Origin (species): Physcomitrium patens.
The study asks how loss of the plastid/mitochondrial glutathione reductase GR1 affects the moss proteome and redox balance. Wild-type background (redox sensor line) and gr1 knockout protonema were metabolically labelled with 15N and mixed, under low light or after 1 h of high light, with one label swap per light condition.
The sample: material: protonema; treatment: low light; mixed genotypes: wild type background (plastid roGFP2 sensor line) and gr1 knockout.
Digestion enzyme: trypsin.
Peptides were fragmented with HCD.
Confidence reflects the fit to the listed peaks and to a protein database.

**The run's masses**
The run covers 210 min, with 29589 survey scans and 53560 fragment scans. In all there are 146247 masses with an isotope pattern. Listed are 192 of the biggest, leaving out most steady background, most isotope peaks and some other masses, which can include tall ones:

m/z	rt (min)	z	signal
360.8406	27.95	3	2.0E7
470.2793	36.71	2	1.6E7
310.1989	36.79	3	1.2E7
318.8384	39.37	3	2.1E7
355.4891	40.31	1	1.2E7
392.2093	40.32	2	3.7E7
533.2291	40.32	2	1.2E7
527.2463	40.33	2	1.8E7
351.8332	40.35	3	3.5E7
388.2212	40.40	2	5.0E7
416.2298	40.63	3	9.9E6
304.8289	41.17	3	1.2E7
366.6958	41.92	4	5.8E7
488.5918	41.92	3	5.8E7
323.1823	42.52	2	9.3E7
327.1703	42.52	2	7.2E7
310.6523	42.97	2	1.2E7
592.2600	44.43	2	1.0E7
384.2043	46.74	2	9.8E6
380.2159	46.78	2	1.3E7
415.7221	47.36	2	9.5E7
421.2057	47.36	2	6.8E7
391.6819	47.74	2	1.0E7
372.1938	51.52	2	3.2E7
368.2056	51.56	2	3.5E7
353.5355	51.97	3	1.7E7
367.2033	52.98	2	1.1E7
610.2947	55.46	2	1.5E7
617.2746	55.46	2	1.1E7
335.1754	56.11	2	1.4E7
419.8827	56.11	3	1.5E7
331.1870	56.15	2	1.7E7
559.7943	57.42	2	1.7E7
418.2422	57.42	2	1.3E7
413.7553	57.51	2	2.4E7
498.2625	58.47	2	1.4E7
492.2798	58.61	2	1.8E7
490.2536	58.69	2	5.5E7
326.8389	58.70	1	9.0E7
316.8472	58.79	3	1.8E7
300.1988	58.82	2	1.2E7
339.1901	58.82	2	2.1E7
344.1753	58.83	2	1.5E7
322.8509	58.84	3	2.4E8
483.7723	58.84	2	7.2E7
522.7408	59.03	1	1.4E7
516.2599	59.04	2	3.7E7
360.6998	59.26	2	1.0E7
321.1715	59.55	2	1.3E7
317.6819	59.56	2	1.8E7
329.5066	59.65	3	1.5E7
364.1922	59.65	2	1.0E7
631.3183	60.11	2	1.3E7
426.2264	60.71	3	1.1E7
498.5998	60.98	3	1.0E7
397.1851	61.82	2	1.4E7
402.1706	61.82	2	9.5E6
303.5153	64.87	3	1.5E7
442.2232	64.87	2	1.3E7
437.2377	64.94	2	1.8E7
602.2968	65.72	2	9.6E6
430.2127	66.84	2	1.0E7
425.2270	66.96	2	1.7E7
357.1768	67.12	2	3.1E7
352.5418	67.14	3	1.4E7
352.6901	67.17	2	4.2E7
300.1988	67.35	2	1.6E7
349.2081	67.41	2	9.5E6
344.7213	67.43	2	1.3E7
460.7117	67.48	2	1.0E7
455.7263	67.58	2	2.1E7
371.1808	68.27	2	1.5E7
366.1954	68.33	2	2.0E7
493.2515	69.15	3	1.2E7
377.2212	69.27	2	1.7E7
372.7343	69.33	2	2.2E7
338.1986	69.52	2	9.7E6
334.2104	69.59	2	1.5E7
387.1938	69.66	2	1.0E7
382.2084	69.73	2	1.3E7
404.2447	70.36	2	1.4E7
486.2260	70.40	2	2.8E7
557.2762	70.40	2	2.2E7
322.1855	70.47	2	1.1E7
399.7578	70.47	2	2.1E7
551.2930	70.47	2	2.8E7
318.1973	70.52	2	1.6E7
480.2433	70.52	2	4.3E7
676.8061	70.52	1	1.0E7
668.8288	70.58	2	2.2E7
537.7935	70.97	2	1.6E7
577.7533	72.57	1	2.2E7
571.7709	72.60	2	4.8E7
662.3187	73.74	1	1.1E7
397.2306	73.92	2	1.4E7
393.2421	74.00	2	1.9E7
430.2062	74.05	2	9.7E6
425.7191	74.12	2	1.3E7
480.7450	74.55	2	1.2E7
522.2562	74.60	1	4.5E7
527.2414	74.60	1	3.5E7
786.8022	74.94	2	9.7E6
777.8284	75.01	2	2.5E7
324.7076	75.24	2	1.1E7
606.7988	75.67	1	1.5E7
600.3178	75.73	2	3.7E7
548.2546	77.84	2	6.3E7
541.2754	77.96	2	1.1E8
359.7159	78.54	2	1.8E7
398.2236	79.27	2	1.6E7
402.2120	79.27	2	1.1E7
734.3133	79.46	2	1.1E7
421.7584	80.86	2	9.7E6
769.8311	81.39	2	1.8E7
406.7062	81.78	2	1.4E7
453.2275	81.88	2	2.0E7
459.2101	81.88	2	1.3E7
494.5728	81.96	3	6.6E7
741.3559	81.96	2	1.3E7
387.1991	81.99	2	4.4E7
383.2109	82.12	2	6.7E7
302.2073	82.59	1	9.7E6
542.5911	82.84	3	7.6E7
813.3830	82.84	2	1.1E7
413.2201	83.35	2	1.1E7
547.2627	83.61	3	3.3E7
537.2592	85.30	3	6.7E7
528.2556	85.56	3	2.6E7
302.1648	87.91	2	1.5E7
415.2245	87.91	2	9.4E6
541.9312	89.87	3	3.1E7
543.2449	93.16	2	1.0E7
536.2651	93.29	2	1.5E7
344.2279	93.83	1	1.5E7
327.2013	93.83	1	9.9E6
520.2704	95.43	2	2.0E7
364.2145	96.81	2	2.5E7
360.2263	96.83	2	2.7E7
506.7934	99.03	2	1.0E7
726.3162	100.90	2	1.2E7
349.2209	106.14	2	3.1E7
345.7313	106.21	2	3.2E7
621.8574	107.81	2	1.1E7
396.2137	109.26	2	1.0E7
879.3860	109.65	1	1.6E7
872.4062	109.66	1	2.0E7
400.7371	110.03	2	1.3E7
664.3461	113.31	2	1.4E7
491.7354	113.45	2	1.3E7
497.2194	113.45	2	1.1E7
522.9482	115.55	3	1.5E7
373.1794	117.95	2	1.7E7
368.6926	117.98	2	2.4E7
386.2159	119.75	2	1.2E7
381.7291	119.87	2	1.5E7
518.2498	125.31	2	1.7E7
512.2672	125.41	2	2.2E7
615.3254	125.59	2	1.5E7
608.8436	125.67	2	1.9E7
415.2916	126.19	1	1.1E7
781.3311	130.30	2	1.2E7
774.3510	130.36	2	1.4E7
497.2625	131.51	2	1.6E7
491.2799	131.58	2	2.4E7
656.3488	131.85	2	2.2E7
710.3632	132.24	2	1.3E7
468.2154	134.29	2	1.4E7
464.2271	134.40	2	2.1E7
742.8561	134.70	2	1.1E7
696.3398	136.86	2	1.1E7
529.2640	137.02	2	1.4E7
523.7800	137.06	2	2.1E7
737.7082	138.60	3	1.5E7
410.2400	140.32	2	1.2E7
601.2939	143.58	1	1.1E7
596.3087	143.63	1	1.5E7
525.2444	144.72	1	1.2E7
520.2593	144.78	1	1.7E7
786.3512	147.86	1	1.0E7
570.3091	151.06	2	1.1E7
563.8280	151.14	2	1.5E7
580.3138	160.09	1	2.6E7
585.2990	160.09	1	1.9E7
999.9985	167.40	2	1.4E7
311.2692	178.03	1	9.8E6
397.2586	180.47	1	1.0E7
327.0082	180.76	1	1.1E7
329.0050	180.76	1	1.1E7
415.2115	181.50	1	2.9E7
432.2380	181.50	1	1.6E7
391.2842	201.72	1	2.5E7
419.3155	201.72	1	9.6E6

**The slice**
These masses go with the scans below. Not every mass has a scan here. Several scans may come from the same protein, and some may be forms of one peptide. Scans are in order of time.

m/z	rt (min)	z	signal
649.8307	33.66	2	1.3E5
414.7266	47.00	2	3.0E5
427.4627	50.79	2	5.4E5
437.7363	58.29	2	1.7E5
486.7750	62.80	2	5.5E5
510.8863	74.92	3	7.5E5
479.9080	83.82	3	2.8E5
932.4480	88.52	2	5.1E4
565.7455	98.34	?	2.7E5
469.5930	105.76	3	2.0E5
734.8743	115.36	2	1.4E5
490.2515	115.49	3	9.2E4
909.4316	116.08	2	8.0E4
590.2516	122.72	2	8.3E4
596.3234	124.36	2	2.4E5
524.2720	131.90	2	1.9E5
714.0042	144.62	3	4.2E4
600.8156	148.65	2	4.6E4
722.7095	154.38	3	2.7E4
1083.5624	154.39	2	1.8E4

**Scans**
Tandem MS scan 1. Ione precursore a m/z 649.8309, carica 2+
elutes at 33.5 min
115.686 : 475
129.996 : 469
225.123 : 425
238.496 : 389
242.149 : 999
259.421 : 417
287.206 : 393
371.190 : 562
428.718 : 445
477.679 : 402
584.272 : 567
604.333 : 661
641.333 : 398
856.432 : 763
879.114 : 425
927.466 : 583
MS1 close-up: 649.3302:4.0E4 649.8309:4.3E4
Peak assignments: 604.333 = y(6) | 856.432 = y(8) +HD | 428.718 = y(8)(2+) | 927.466 = y(9) +A | 242.149 = b(2) +LQ | 371.190 = b(3) +E | 584.272 = y(11)-NH3(2+) | 225.123 = b(2)-NH3
First choice: LQEAHDAGTTVR selected as M+1
Probability correct: 85%

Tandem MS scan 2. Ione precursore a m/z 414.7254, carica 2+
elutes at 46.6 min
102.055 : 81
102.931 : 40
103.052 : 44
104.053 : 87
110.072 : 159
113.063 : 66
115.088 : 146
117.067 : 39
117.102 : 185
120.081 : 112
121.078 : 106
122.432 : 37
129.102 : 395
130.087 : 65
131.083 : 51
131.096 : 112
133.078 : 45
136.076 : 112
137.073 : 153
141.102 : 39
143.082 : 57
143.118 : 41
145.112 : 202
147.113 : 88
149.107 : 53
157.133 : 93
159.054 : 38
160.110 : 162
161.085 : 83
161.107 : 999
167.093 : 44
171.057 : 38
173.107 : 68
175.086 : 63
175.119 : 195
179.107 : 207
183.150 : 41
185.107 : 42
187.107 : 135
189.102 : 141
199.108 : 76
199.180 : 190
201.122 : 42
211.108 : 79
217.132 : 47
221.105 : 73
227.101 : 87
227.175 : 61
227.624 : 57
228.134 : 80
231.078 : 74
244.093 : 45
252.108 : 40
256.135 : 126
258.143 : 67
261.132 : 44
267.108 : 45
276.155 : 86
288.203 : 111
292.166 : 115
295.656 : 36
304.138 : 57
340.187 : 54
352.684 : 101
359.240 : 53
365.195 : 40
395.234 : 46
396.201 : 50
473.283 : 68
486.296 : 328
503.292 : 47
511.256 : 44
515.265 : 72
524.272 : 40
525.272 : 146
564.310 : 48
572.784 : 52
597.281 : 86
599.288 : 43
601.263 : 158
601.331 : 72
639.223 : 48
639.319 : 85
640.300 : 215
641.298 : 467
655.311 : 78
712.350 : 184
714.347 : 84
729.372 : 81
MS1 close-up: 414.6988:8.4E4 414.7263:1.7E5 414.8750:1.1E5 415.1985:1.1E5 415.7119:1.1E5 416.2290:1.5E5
Peak assignments: 147.113 = y(1) +K | 276.155 = y(2) +E | 486.296 = y(4) +PI | 601.331 = y(5) +D | 729.372 = y(6) +Q | 365.195 = y(6)(2+) | 228.134 = b(2) +VQ | 129.102 = y(1)-H2O | 130.087 = y(1)-NH3 | 258.143 = y(2)-H2O | 712.350 = y(6)-NH3 | 211.108 = b(2)-NH3 | 102.055 = imm(E)
First choice: VQDPIEK
Probability correct: 80%

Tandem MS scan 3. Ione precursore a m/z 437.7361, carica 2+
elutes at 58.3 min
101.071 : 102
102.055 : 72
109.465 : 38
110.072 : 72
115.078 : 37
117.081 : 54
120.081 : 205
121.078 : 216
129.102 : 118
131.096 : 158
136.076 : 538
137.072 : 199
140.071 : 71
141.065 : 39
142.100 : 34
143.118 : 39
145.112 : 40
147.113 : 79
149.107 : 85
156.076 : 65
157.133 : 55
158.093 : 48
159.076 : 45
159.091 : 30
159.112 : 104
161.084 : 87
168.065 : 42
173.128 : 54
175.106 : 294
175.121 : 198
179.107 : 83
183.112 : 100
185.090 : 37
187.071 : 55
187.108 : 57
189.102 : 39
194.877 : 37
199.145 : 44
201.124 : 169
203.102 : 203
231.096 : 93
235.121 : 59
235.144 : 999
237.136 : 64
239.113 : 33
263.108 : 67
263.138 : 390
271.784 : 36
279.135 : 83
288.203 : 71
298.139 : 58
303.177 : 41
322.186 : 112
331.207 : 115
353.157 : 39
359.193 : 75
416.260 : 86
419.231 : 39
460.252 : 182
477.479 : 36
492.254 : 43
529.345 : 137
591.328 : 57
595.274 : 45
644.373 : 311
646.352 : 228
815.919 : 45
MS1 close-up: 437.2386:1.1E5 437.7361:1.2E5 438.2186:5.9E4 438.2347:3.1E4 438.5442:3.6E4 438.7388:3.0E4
Peak assignments: 175.121 = y(1) +R | 303.177 = y(2) +Q | 416.260 = y(3) +I | 529.345 = y(4) +L | 644.373 = y(5) +D | 231.096 = b(2) +TE | 158.093 = y(1)-NH3 | 203.102 = a(2) | 101.071 = imm(Q) | 102.055 = imm(E)
First choice: TEDLIQR
Probability correct: 80%
Close rivals: TEVELQR 10%

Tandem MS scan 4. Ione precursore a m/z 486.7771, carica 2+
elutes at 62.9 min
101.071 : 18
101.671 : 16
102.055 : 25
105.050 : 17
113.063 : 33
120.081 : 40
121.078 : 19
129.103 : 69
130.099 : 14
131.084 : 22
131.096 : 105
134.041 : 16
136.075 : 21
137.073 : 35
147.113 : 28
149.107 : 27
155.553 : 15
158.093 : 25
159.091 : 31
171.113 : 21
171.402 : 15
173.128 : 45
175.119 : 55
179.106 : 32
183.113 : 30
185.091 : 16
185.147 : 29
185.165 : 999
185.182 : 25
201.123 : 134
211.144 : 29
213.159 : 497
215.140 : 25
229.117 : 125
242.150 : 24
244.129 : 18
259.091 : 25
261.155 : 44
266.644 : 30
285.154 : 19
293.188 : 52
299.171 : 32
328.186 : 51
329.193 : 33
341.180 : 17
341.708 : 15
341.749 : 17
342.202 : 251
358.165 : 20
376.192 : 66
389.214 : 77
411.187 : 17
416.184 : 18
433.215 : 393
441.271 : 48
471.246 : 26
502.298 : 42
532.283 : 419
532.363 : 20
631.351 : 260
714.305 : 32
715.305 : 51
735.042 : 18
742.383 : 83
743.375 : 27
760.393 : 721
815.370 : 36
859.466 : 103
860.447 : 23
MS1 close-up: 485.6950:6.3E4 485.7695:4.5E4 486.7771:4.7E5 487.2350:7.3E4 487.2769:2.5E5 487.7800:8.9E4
Peak assignments: 175.119 = y(1) +R | 376.192 = y(4) +GSG | 433.215 = y(5) +G | 532.283 = y(6) +V | 266.644 = y(6)(2+) | 631.351 = y(7) +V | 760.393 = y(8) +E | 859.466 = y(9) +V | 213.159 = b(2) +IV | 342.202 = b(3) +E | 441.271 = b(4) +V | 158.093 = y(1)-NH3 | 416.184 = y(5)-NH3 | 742.383 = y(8)-H2O | 743.375 = y(8)-NH3 | 185.165 = a(2) | 201.123 = int. VE-CO | 229.117 = int. VE | 328.186 = int. VEV | 102.055 = imm(E)
First choice: IVEVVGGSGR
Probability correct: 99%

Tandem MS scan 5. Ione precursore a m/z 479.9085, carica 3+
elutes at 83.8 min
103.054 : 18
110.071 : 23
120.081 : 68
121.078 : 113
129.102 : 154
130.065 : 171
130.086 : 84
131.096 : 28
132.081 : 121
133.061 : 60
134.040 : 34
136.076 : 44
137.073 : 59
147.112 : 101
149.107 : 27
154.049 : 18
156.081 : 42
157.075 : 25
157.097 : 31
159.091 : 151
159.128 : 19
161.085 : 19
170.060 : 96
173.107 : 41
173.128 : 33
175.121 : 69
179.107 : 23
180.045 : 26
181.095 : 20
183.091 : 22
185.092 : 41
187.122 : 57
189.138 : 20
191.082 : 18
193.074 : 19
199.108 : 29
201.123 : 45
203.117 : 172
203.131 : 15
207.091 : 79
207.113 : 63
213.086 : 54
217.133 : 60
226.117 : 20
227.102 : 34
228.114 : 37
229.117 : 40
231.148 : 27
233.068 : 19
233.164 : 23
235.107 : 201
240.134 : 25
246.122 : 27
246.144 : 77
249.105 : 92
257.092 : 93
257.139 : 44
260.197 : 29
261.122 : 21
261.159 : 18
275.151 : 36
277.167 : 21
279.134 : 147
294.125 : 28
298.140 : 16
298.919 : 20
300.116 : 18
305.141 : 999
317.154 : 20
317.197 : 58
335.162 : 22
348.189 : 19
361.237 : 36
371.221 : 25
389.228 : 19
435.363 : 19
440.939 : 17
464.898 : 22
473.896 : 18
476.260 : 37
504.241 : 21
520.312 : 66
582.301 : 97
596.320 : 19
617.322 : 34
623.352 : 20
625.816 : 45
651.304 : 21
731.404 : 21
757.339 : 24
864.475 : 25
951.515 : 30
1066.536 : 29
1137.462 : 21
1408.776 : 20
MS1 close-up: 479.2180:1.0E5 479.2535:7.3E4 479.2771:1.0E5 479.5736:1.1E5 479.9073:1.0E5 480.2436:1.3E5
Peak assignments: 147.112 = y(1) +K | 260.197 = y(2) +L | 520.312 = y(4) +PY | 389.228 = y(6)(2+) +EK | 864.475 = y(7) +S | 951.515 = y(8) +S | 476.260 = y(8)(2+) | 1066.536 = y(9) +D | 582.301 = y(10)(2+) +P | 625.816 = y(11)(2+) +S | 129.102 = y(1)-H2O | 130.086 = y(1)-NH3 | 246.122 = a(2) | 473.896 = precursor-NH3(3+) | 136.076 = imm(Y) | 159.091 = imm(W)
First choice: WSPDSSEKPYLK selected as M+1
Probability correct: 99%

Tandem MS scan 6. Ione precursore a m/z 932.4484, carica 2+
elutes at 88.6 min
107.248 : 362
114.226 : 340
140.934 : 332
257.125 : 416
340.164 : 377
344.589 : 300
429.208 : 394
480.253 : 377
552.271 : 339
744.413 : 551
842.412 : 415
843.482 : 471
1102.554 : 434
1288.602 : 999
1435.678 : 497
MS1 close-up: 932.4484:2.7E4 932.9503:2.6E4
Peak assignments: 744.413 = y(7) | 843.482 = y(8) +V | 1102.554 = y(11) +SGD | 1288.602 = y(13) +GE | 1435.678 = y(14) +F | 257.125 = b(3) +AGQ | 429.208 = b(5) +TA | 340.164 = b(4)-H2O
First choice: AGQTAFGESGDVVNQQAGK
Probability correct: 90%

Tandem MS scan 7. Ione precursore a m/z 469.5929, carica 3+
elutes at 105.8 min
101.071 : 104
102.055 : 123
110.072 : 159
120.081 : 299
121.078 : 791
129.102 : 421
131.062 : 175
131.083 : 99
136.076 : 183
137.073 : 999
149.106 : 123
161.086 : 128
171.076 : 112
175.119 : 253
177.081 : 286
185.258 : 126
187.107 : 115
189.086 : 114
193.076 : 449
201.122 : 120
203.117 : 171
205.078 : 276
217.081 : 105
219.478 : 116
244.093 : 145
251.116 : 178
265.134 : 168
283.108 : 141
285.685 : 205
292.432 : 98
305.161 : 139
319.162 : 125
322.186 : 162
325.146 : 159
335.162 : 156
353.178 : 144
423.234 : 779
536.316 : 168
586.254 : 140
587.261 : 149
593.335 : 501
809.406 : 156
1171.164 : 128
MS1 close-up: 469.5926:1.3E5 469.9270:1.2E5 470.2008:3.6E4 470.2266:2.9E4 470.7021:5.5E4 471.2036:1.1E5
Peak assignments: 175.119 = y(1) +R | 322.186 = y(2) +F | 423.234 = y(3) +T | 536.316 = y(4) +L | 593.335 = y(5) +G | 809.406 = y(7) +DT | 305.161 = y(2)-NH3 | 203.117 = y(3)-H2O(2+) | 102.055 = imm(E) | 120.081 = imm(F)
First choice: IKNEIDTGLTFR
Probability correct: 98%

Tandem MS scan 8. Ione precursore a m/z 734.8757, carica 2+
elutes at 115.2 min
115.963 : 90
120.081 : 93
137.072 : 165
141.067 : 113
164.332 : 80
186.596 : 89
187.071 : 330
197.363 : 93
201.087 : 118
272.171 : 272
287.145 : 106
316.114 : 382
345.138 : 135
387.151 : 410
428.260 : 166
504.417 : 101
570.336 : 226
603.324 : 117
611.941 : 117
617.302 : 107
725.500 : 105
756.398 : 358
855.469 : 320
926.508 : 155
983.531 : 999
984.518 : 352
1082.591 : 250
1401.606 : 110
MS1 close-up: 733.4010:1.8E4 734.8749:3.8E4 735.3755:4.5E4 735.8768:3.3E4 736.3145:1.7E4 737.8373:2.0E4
Peak assignments: 272.171 = y(2) +PR | 428.260 = y(4) +GV | 570.336 = y(6) +AA | 756.398 = y(8) +AD | 855.469 = y(9) +V | 926.508 = y(10) +A | 983.531 = y(11) +G | 1082.591 = y(12) +V | 187.071 = b(2) +AD | 316.114 = b(3) +E | 387.151 = b(4) +A | 201.087 = int. EA
First choice: ADEAVGAVADAAGVPR
Probability correct: 99%

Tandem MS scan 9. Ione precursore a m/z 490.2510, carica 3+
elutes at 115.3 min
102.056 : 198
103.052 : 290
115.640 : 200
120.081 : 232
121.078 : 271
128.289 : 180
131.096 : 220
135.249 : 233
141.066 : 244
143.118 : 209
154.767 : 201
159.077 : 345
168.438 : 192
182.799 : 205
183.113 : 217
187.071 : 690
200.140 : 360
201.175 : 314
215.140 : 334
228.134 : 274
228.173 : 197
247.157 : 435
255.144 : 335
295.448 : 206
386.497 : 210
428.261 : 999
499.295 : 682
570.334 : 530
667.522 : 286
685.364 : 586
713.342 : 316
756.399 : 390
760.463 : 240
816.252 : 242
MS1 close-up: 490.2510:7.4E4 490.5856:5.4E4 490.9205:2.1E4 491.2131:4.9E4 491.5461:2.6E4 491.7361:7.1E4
The same neutral mass as scan 8, in a different charge state and at about the same time. Shared peaks include that scan's b(2), y(4), y(6) and y(8).
Peak assignments: 428.261 = y(4) | 499.295 = y(5) +A | 570.334 = y(6) +A | 685.364 = y(7) +D | 756.399 = y(8) +A | 187.071 = b(2) +AD | 713.342 = b(8) | 255.144 = y(2)-NH3 | 159.077 = a(2) | 228.134 = int. AVG | 102.056 = imm(E)
First choice: ADEAVGAVADAAGVPR
Probability correct: 90%

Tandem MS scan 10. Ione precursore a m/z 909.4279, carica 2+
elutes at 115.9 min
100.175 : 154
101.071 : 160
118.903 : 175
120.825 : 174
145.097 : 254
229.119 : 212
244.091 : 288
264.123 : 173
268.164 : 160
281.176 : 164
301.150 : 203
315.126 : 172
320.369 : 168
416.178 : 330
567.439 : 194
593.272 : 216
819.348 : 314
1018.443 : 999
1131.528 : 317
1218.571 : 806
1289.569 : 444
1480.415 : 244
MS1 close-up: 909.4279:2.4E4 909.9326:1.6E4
Peak assignments: 819.348 = y(8) | 1018.443 = y(10) +AQ | 1131.528 = y(11) +I | 301.150 = b(3) +TAQ | 416.178 = b(4) +D | 145.097 = a(2) | 229.119 = int. DL | 244.091 = int. QD | 101.071 = imm(Q)
First choice: TAQDLASIAQDNAEDAGK
Probability correct: 90%

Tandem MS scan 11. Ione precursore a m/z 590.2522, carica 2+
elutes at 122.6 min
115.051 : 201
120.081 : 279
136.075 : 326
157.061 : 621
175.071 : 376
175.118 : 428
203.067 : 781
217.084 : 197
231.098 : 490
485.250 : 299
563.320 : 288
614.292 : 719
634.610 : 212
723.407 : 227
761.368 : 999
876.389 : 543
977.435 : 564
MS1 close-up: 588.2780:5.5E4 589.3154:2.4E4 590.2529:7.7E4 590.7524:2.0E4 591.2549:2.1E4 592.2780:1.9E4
Peak assignments: 175.118 = y(1) +R | 485.250 = y(3) +FY | 614.292 = y(4) +E | 761.368 = y(5) +F | 876.389 = y(6) +D | 977.435 = y(7) +T | 203.067 = b(2) +SD | 175.071 = a(2) | 120.081 = imm(F) | 136.075 = imm(Y)
First choice: SDTDFEFYR
Probability correct: 99%

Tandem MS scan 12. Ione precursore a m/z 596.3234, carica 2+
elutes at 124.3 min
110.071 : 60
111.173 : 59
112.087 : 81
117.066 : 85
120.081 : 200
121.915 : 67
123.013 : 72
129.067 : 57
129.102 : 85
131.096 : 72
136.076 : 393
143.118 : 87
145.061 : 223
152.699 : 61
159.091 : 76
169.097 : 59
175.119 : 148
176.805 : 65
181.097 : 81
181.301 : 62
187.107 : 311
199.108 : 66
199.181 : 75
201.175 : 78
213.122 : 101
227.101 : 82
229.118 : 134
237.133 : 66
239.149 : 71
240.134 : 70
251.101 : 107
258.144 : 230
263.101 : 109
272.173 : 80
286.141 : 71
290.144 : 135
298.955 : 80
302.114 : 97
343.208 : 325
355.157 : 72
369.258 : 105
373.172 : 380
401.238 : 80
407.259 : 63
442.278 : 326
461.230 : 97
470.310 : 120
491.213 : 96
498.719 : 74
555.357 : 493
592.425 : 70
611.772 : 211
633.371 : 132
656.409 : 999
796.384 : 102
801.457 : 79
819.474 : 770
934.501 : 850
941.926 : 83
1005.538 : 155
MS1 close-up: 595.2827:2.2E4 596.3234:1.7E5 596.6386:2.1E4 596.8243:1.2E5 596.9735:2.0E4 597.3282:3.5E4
Peak assignments: 187.107 = y(2) +PA | 343.208 = y(3) +R | 442.278 = y(4) +V | 555.357 = y(5) +I | 656.409 = y(6) +T | 819.474 = y(7) +Y | 934.501 = y(8) +D | 145.061 = b(2) +SG | 258.144 = b(3) +L | 373.172 = b(4) +D | 1005.538 = b(9) | 169.097 = y(2)-H2O | 801.457 = y(7)-H2O | 401.238 = y(7)-H2O(2+) | 240.134 = b(3)-H2O | 117.066 = a(2) | 229.118 = int. LD | 286.141 = int. GLD | 369.258 = int. IVR | 470.310 = int. TIVR | 112.087 = imm(R-NH3) | 136.076 = imm(Y)
First choice: SGLDYTIVRPA
Probability correct: 99%

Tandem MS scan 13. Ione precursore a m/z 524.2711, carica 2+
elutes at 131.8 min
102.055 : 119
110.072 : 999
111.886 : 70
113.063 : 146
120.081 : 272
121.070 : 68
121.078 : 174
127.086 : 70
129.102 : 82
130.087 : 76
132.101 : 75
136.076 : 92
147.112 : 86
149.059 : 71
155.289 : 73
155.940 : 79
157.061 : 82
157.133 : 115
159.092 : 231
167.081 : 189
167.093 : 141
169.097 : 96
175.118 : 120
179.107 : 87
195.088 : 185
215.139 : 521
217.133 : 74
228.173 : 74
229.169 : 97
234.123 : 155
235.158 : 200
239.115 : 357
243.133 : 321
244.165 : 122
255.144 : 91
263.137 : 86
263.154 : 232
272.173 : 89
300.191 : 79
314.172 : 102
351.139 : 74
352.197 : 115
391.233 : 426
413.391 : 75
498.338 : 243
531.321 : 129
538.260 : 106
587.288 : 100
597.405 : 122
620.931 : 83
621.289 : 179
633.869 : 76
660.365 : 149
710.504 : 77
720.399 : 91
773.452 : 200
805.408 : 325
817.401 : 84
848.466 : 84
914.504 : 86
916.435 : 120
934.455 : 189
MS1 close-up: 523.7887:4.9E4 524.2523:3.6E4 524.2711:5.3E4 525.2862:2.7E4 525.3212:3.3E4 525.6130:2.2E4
Peak assignments: 147.112 = y(1) +K | 391.233 = y(3) +PF | 621.289 = y(5) +DD | 805.408 = y(7) +AL | 934.455 = y(8) +E | 243.133 = b(2) +LE | 314.172 = b(3) +A | 129.102 = y(1)-H2O | 130.087 = y(1)-NH3 | 916.435 = y(8)-H2O | 215.139 = a(2) | 102.055 = imm(E) | 120.081 = imm(F)
First choice: LEALDDPFK
Probability correct: 99%

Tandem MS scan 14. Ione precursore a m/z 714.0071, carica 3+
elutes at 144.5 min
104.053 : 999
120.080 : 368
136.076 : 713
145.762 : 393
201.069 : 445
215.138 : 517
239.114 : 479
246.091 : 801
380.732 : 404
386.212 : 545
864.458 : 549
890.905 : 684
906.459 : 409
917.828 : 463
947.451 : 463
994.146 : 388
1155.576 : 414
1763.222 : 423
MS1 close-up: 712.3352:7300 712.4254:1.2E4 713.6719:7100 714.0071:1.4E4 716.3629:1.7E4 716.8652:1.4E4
Peak assignments: 864.458 = y(7) | 947.451 = y(16)(2+) | 246.091 = b(2) +MN | 890.905 = b(15)(2+) | 104.053 = imm(M) | 136.076 = imm(Y)
First choice: MNLSEEVDLEDYVSRPDK selected as M+1
Probability correct: 60%

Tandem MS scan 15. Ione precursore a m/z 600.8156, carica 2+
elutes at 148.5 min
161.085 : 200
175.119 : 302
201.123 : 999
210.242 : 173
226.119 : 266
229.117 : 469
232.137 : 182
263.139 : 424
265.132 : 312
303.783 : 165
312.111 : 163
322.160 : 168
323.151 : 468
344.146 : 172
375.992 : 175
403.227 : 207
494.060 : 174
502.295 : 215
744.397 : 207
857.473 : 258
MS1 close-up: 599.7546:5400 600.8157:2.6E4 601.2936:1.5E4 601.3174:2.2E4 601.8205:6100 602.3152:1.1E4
Peak assignments: 175.119 = y(1) +R | 403.227 = y(3) +LD | 502.295 = y(4) +V | 744.397 = y(6) +NQ | 857.473 = y(7) +L | 229.117 = b(2) +DL | 344.146 = b(3) +D | 201.123 = a(2)
First choice: DLDLNQVLDR
Probability correct: 99%

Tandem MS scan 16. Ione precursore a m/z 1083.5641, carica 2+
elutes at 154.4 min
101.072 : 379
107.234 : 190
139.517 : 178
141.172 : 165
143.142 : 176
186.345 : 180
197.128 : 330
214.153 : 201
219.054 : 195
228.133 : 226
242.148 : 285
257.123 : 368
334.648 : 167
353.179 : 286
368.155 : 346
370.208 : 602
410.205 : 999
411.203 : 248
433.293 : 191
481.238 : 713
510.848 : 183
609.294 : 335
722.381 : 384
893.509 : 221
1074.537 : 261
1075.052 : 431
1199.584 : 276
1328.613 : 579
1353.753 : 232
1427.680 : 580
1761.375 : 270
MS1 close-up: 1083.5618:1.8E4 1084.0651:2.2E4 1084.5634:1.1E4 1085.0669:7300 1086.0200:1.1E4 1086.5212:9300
Peak assignments: 1199.584 = y(10) | 1328.613 = y(11) +E | 1427.680 = y(12) +V | 242.148 = b(2) +QL | 370.208 = b(3) +Q | 353.179 = b(3)-NH3 | 410.205 = b(4)-NH3 | 481.238 = b(5)-NH3 | 609.294 = b(6)-NH3 | 722.381 = b(7)-NH3 | 101.072 = a(1) | 214.153 = a(2) | 1074.537 = precursor-H2O(2+) | 1075.052 = precursor-NH3(2+) | 257.123 = int. QGA
First choice: QLQGAQLVEGDIYNYEVVK
Probability correct: 90%

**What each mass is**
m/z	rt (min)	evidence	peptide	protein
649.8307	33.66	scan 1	LQEAHDAGTTVR selected as M+1	alanine transaminase (A0A2K1JYI1)
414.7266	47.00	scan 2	VQDPIEK (uncertain)	NAD(P)-binding domain-containing protein (A0A7I4F661), if the peptide is right
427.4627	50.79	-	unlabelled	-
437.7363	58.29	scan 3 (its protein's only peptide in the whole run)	TEDLIQR (uncertain)	ABC transporter domain-containing protein (A0A2K1L2M4), if the peptide is right (rests on one peptide)
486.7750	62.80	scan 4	IVEVVGGSGR	NAD(P)-binding domain-containing protein (A0A7I4F661)
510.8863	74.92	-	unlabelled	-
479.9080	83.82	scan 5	WSPDSSEKPYLK selected as M+1	Succinate dehydrogenase [ubiquinone] iron-sulfur subunit, mitochondrial (A0A2K1JQD8)
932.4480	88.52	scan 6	AGQTAFGESGDVVNQQAGK	NAD(P)-binding domain-containing protein (A0A7I4F661)
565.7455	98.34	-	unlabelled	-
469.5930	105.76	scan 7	IKNEIDTGLTFR	Succinate dehydrogenase [ubiquinone] iron-sulfur subunit, mitochondrial (A0A2K1JQD8)
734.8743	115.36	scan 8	ADEAVGAVADAAGVPR	NAD(P)-binding domain-containing protein (A0A7I4F661)
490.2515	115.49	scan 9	ADEAVGAVADAAGVPR	NAD(P)-binding domain-containing protein (A0A7I4F661)
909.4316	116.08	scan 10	TAQDLASIAQDNAEDAGK	NAD(P)-binding domain-containing protein (A0A7I4F661)
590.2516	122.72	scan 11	SDTDFEFYR	26S proteasome regulatory subunit 6B homolog (A0A2K1JGX3)
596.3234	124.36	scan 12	SGLDYTIVRPA	NAD(P)-binding domain-containing protein (A0A7I4F661)
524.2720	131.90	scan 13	LEALDDPFK	Succinate dehydrogenase [ubiquinone] iron-sulfur subunit, mitochondrial (A0A2K1JQD8)
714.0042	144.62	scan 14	MNLSEEVDLEDYVSRPDK selected as M+1 (uncertain)	26S proteasome regulatory subunit 6B homolog (A0A2K1JGX3), if the peptide is right
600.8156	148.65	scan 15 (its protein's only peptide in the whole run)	DLDLNQVLDR	Uncharacterized protein (A0A2K1IDH1) (rests on one peptide)
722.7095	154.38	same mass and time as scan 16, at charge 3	QLQGAQLVEGDIYNYEVVK	NAD(P)-binding domain-containing protein (A0A7I4F661)
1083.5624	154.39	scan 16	QLQGAQLVEGDIYNYEVVK	NAD(P)-binding domain-containing protein (A0A7I4F661)

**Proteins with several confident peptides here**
- Scans 4, 6, 8, 9, 10, 12 and 16: 6 peptides of NAD(P)-binding domain-containing protein (LOC112292593, A0A7I4F661). These scans cover residues 150-165, 230-248, 263-280, 500-518, 598-608 and 655-664 of its 676 residues. Scan 2 may belong here too.
- Scans 5, 7 and 13: 3 peptides of Succinate dehydrogenase [ubiquinone] iron-sulfur subunit, mitochondrial (LOC112289680, A0A2K1JQD8). These scans cover residues 65-76, 96-107 and 247-255 of its 289 residues.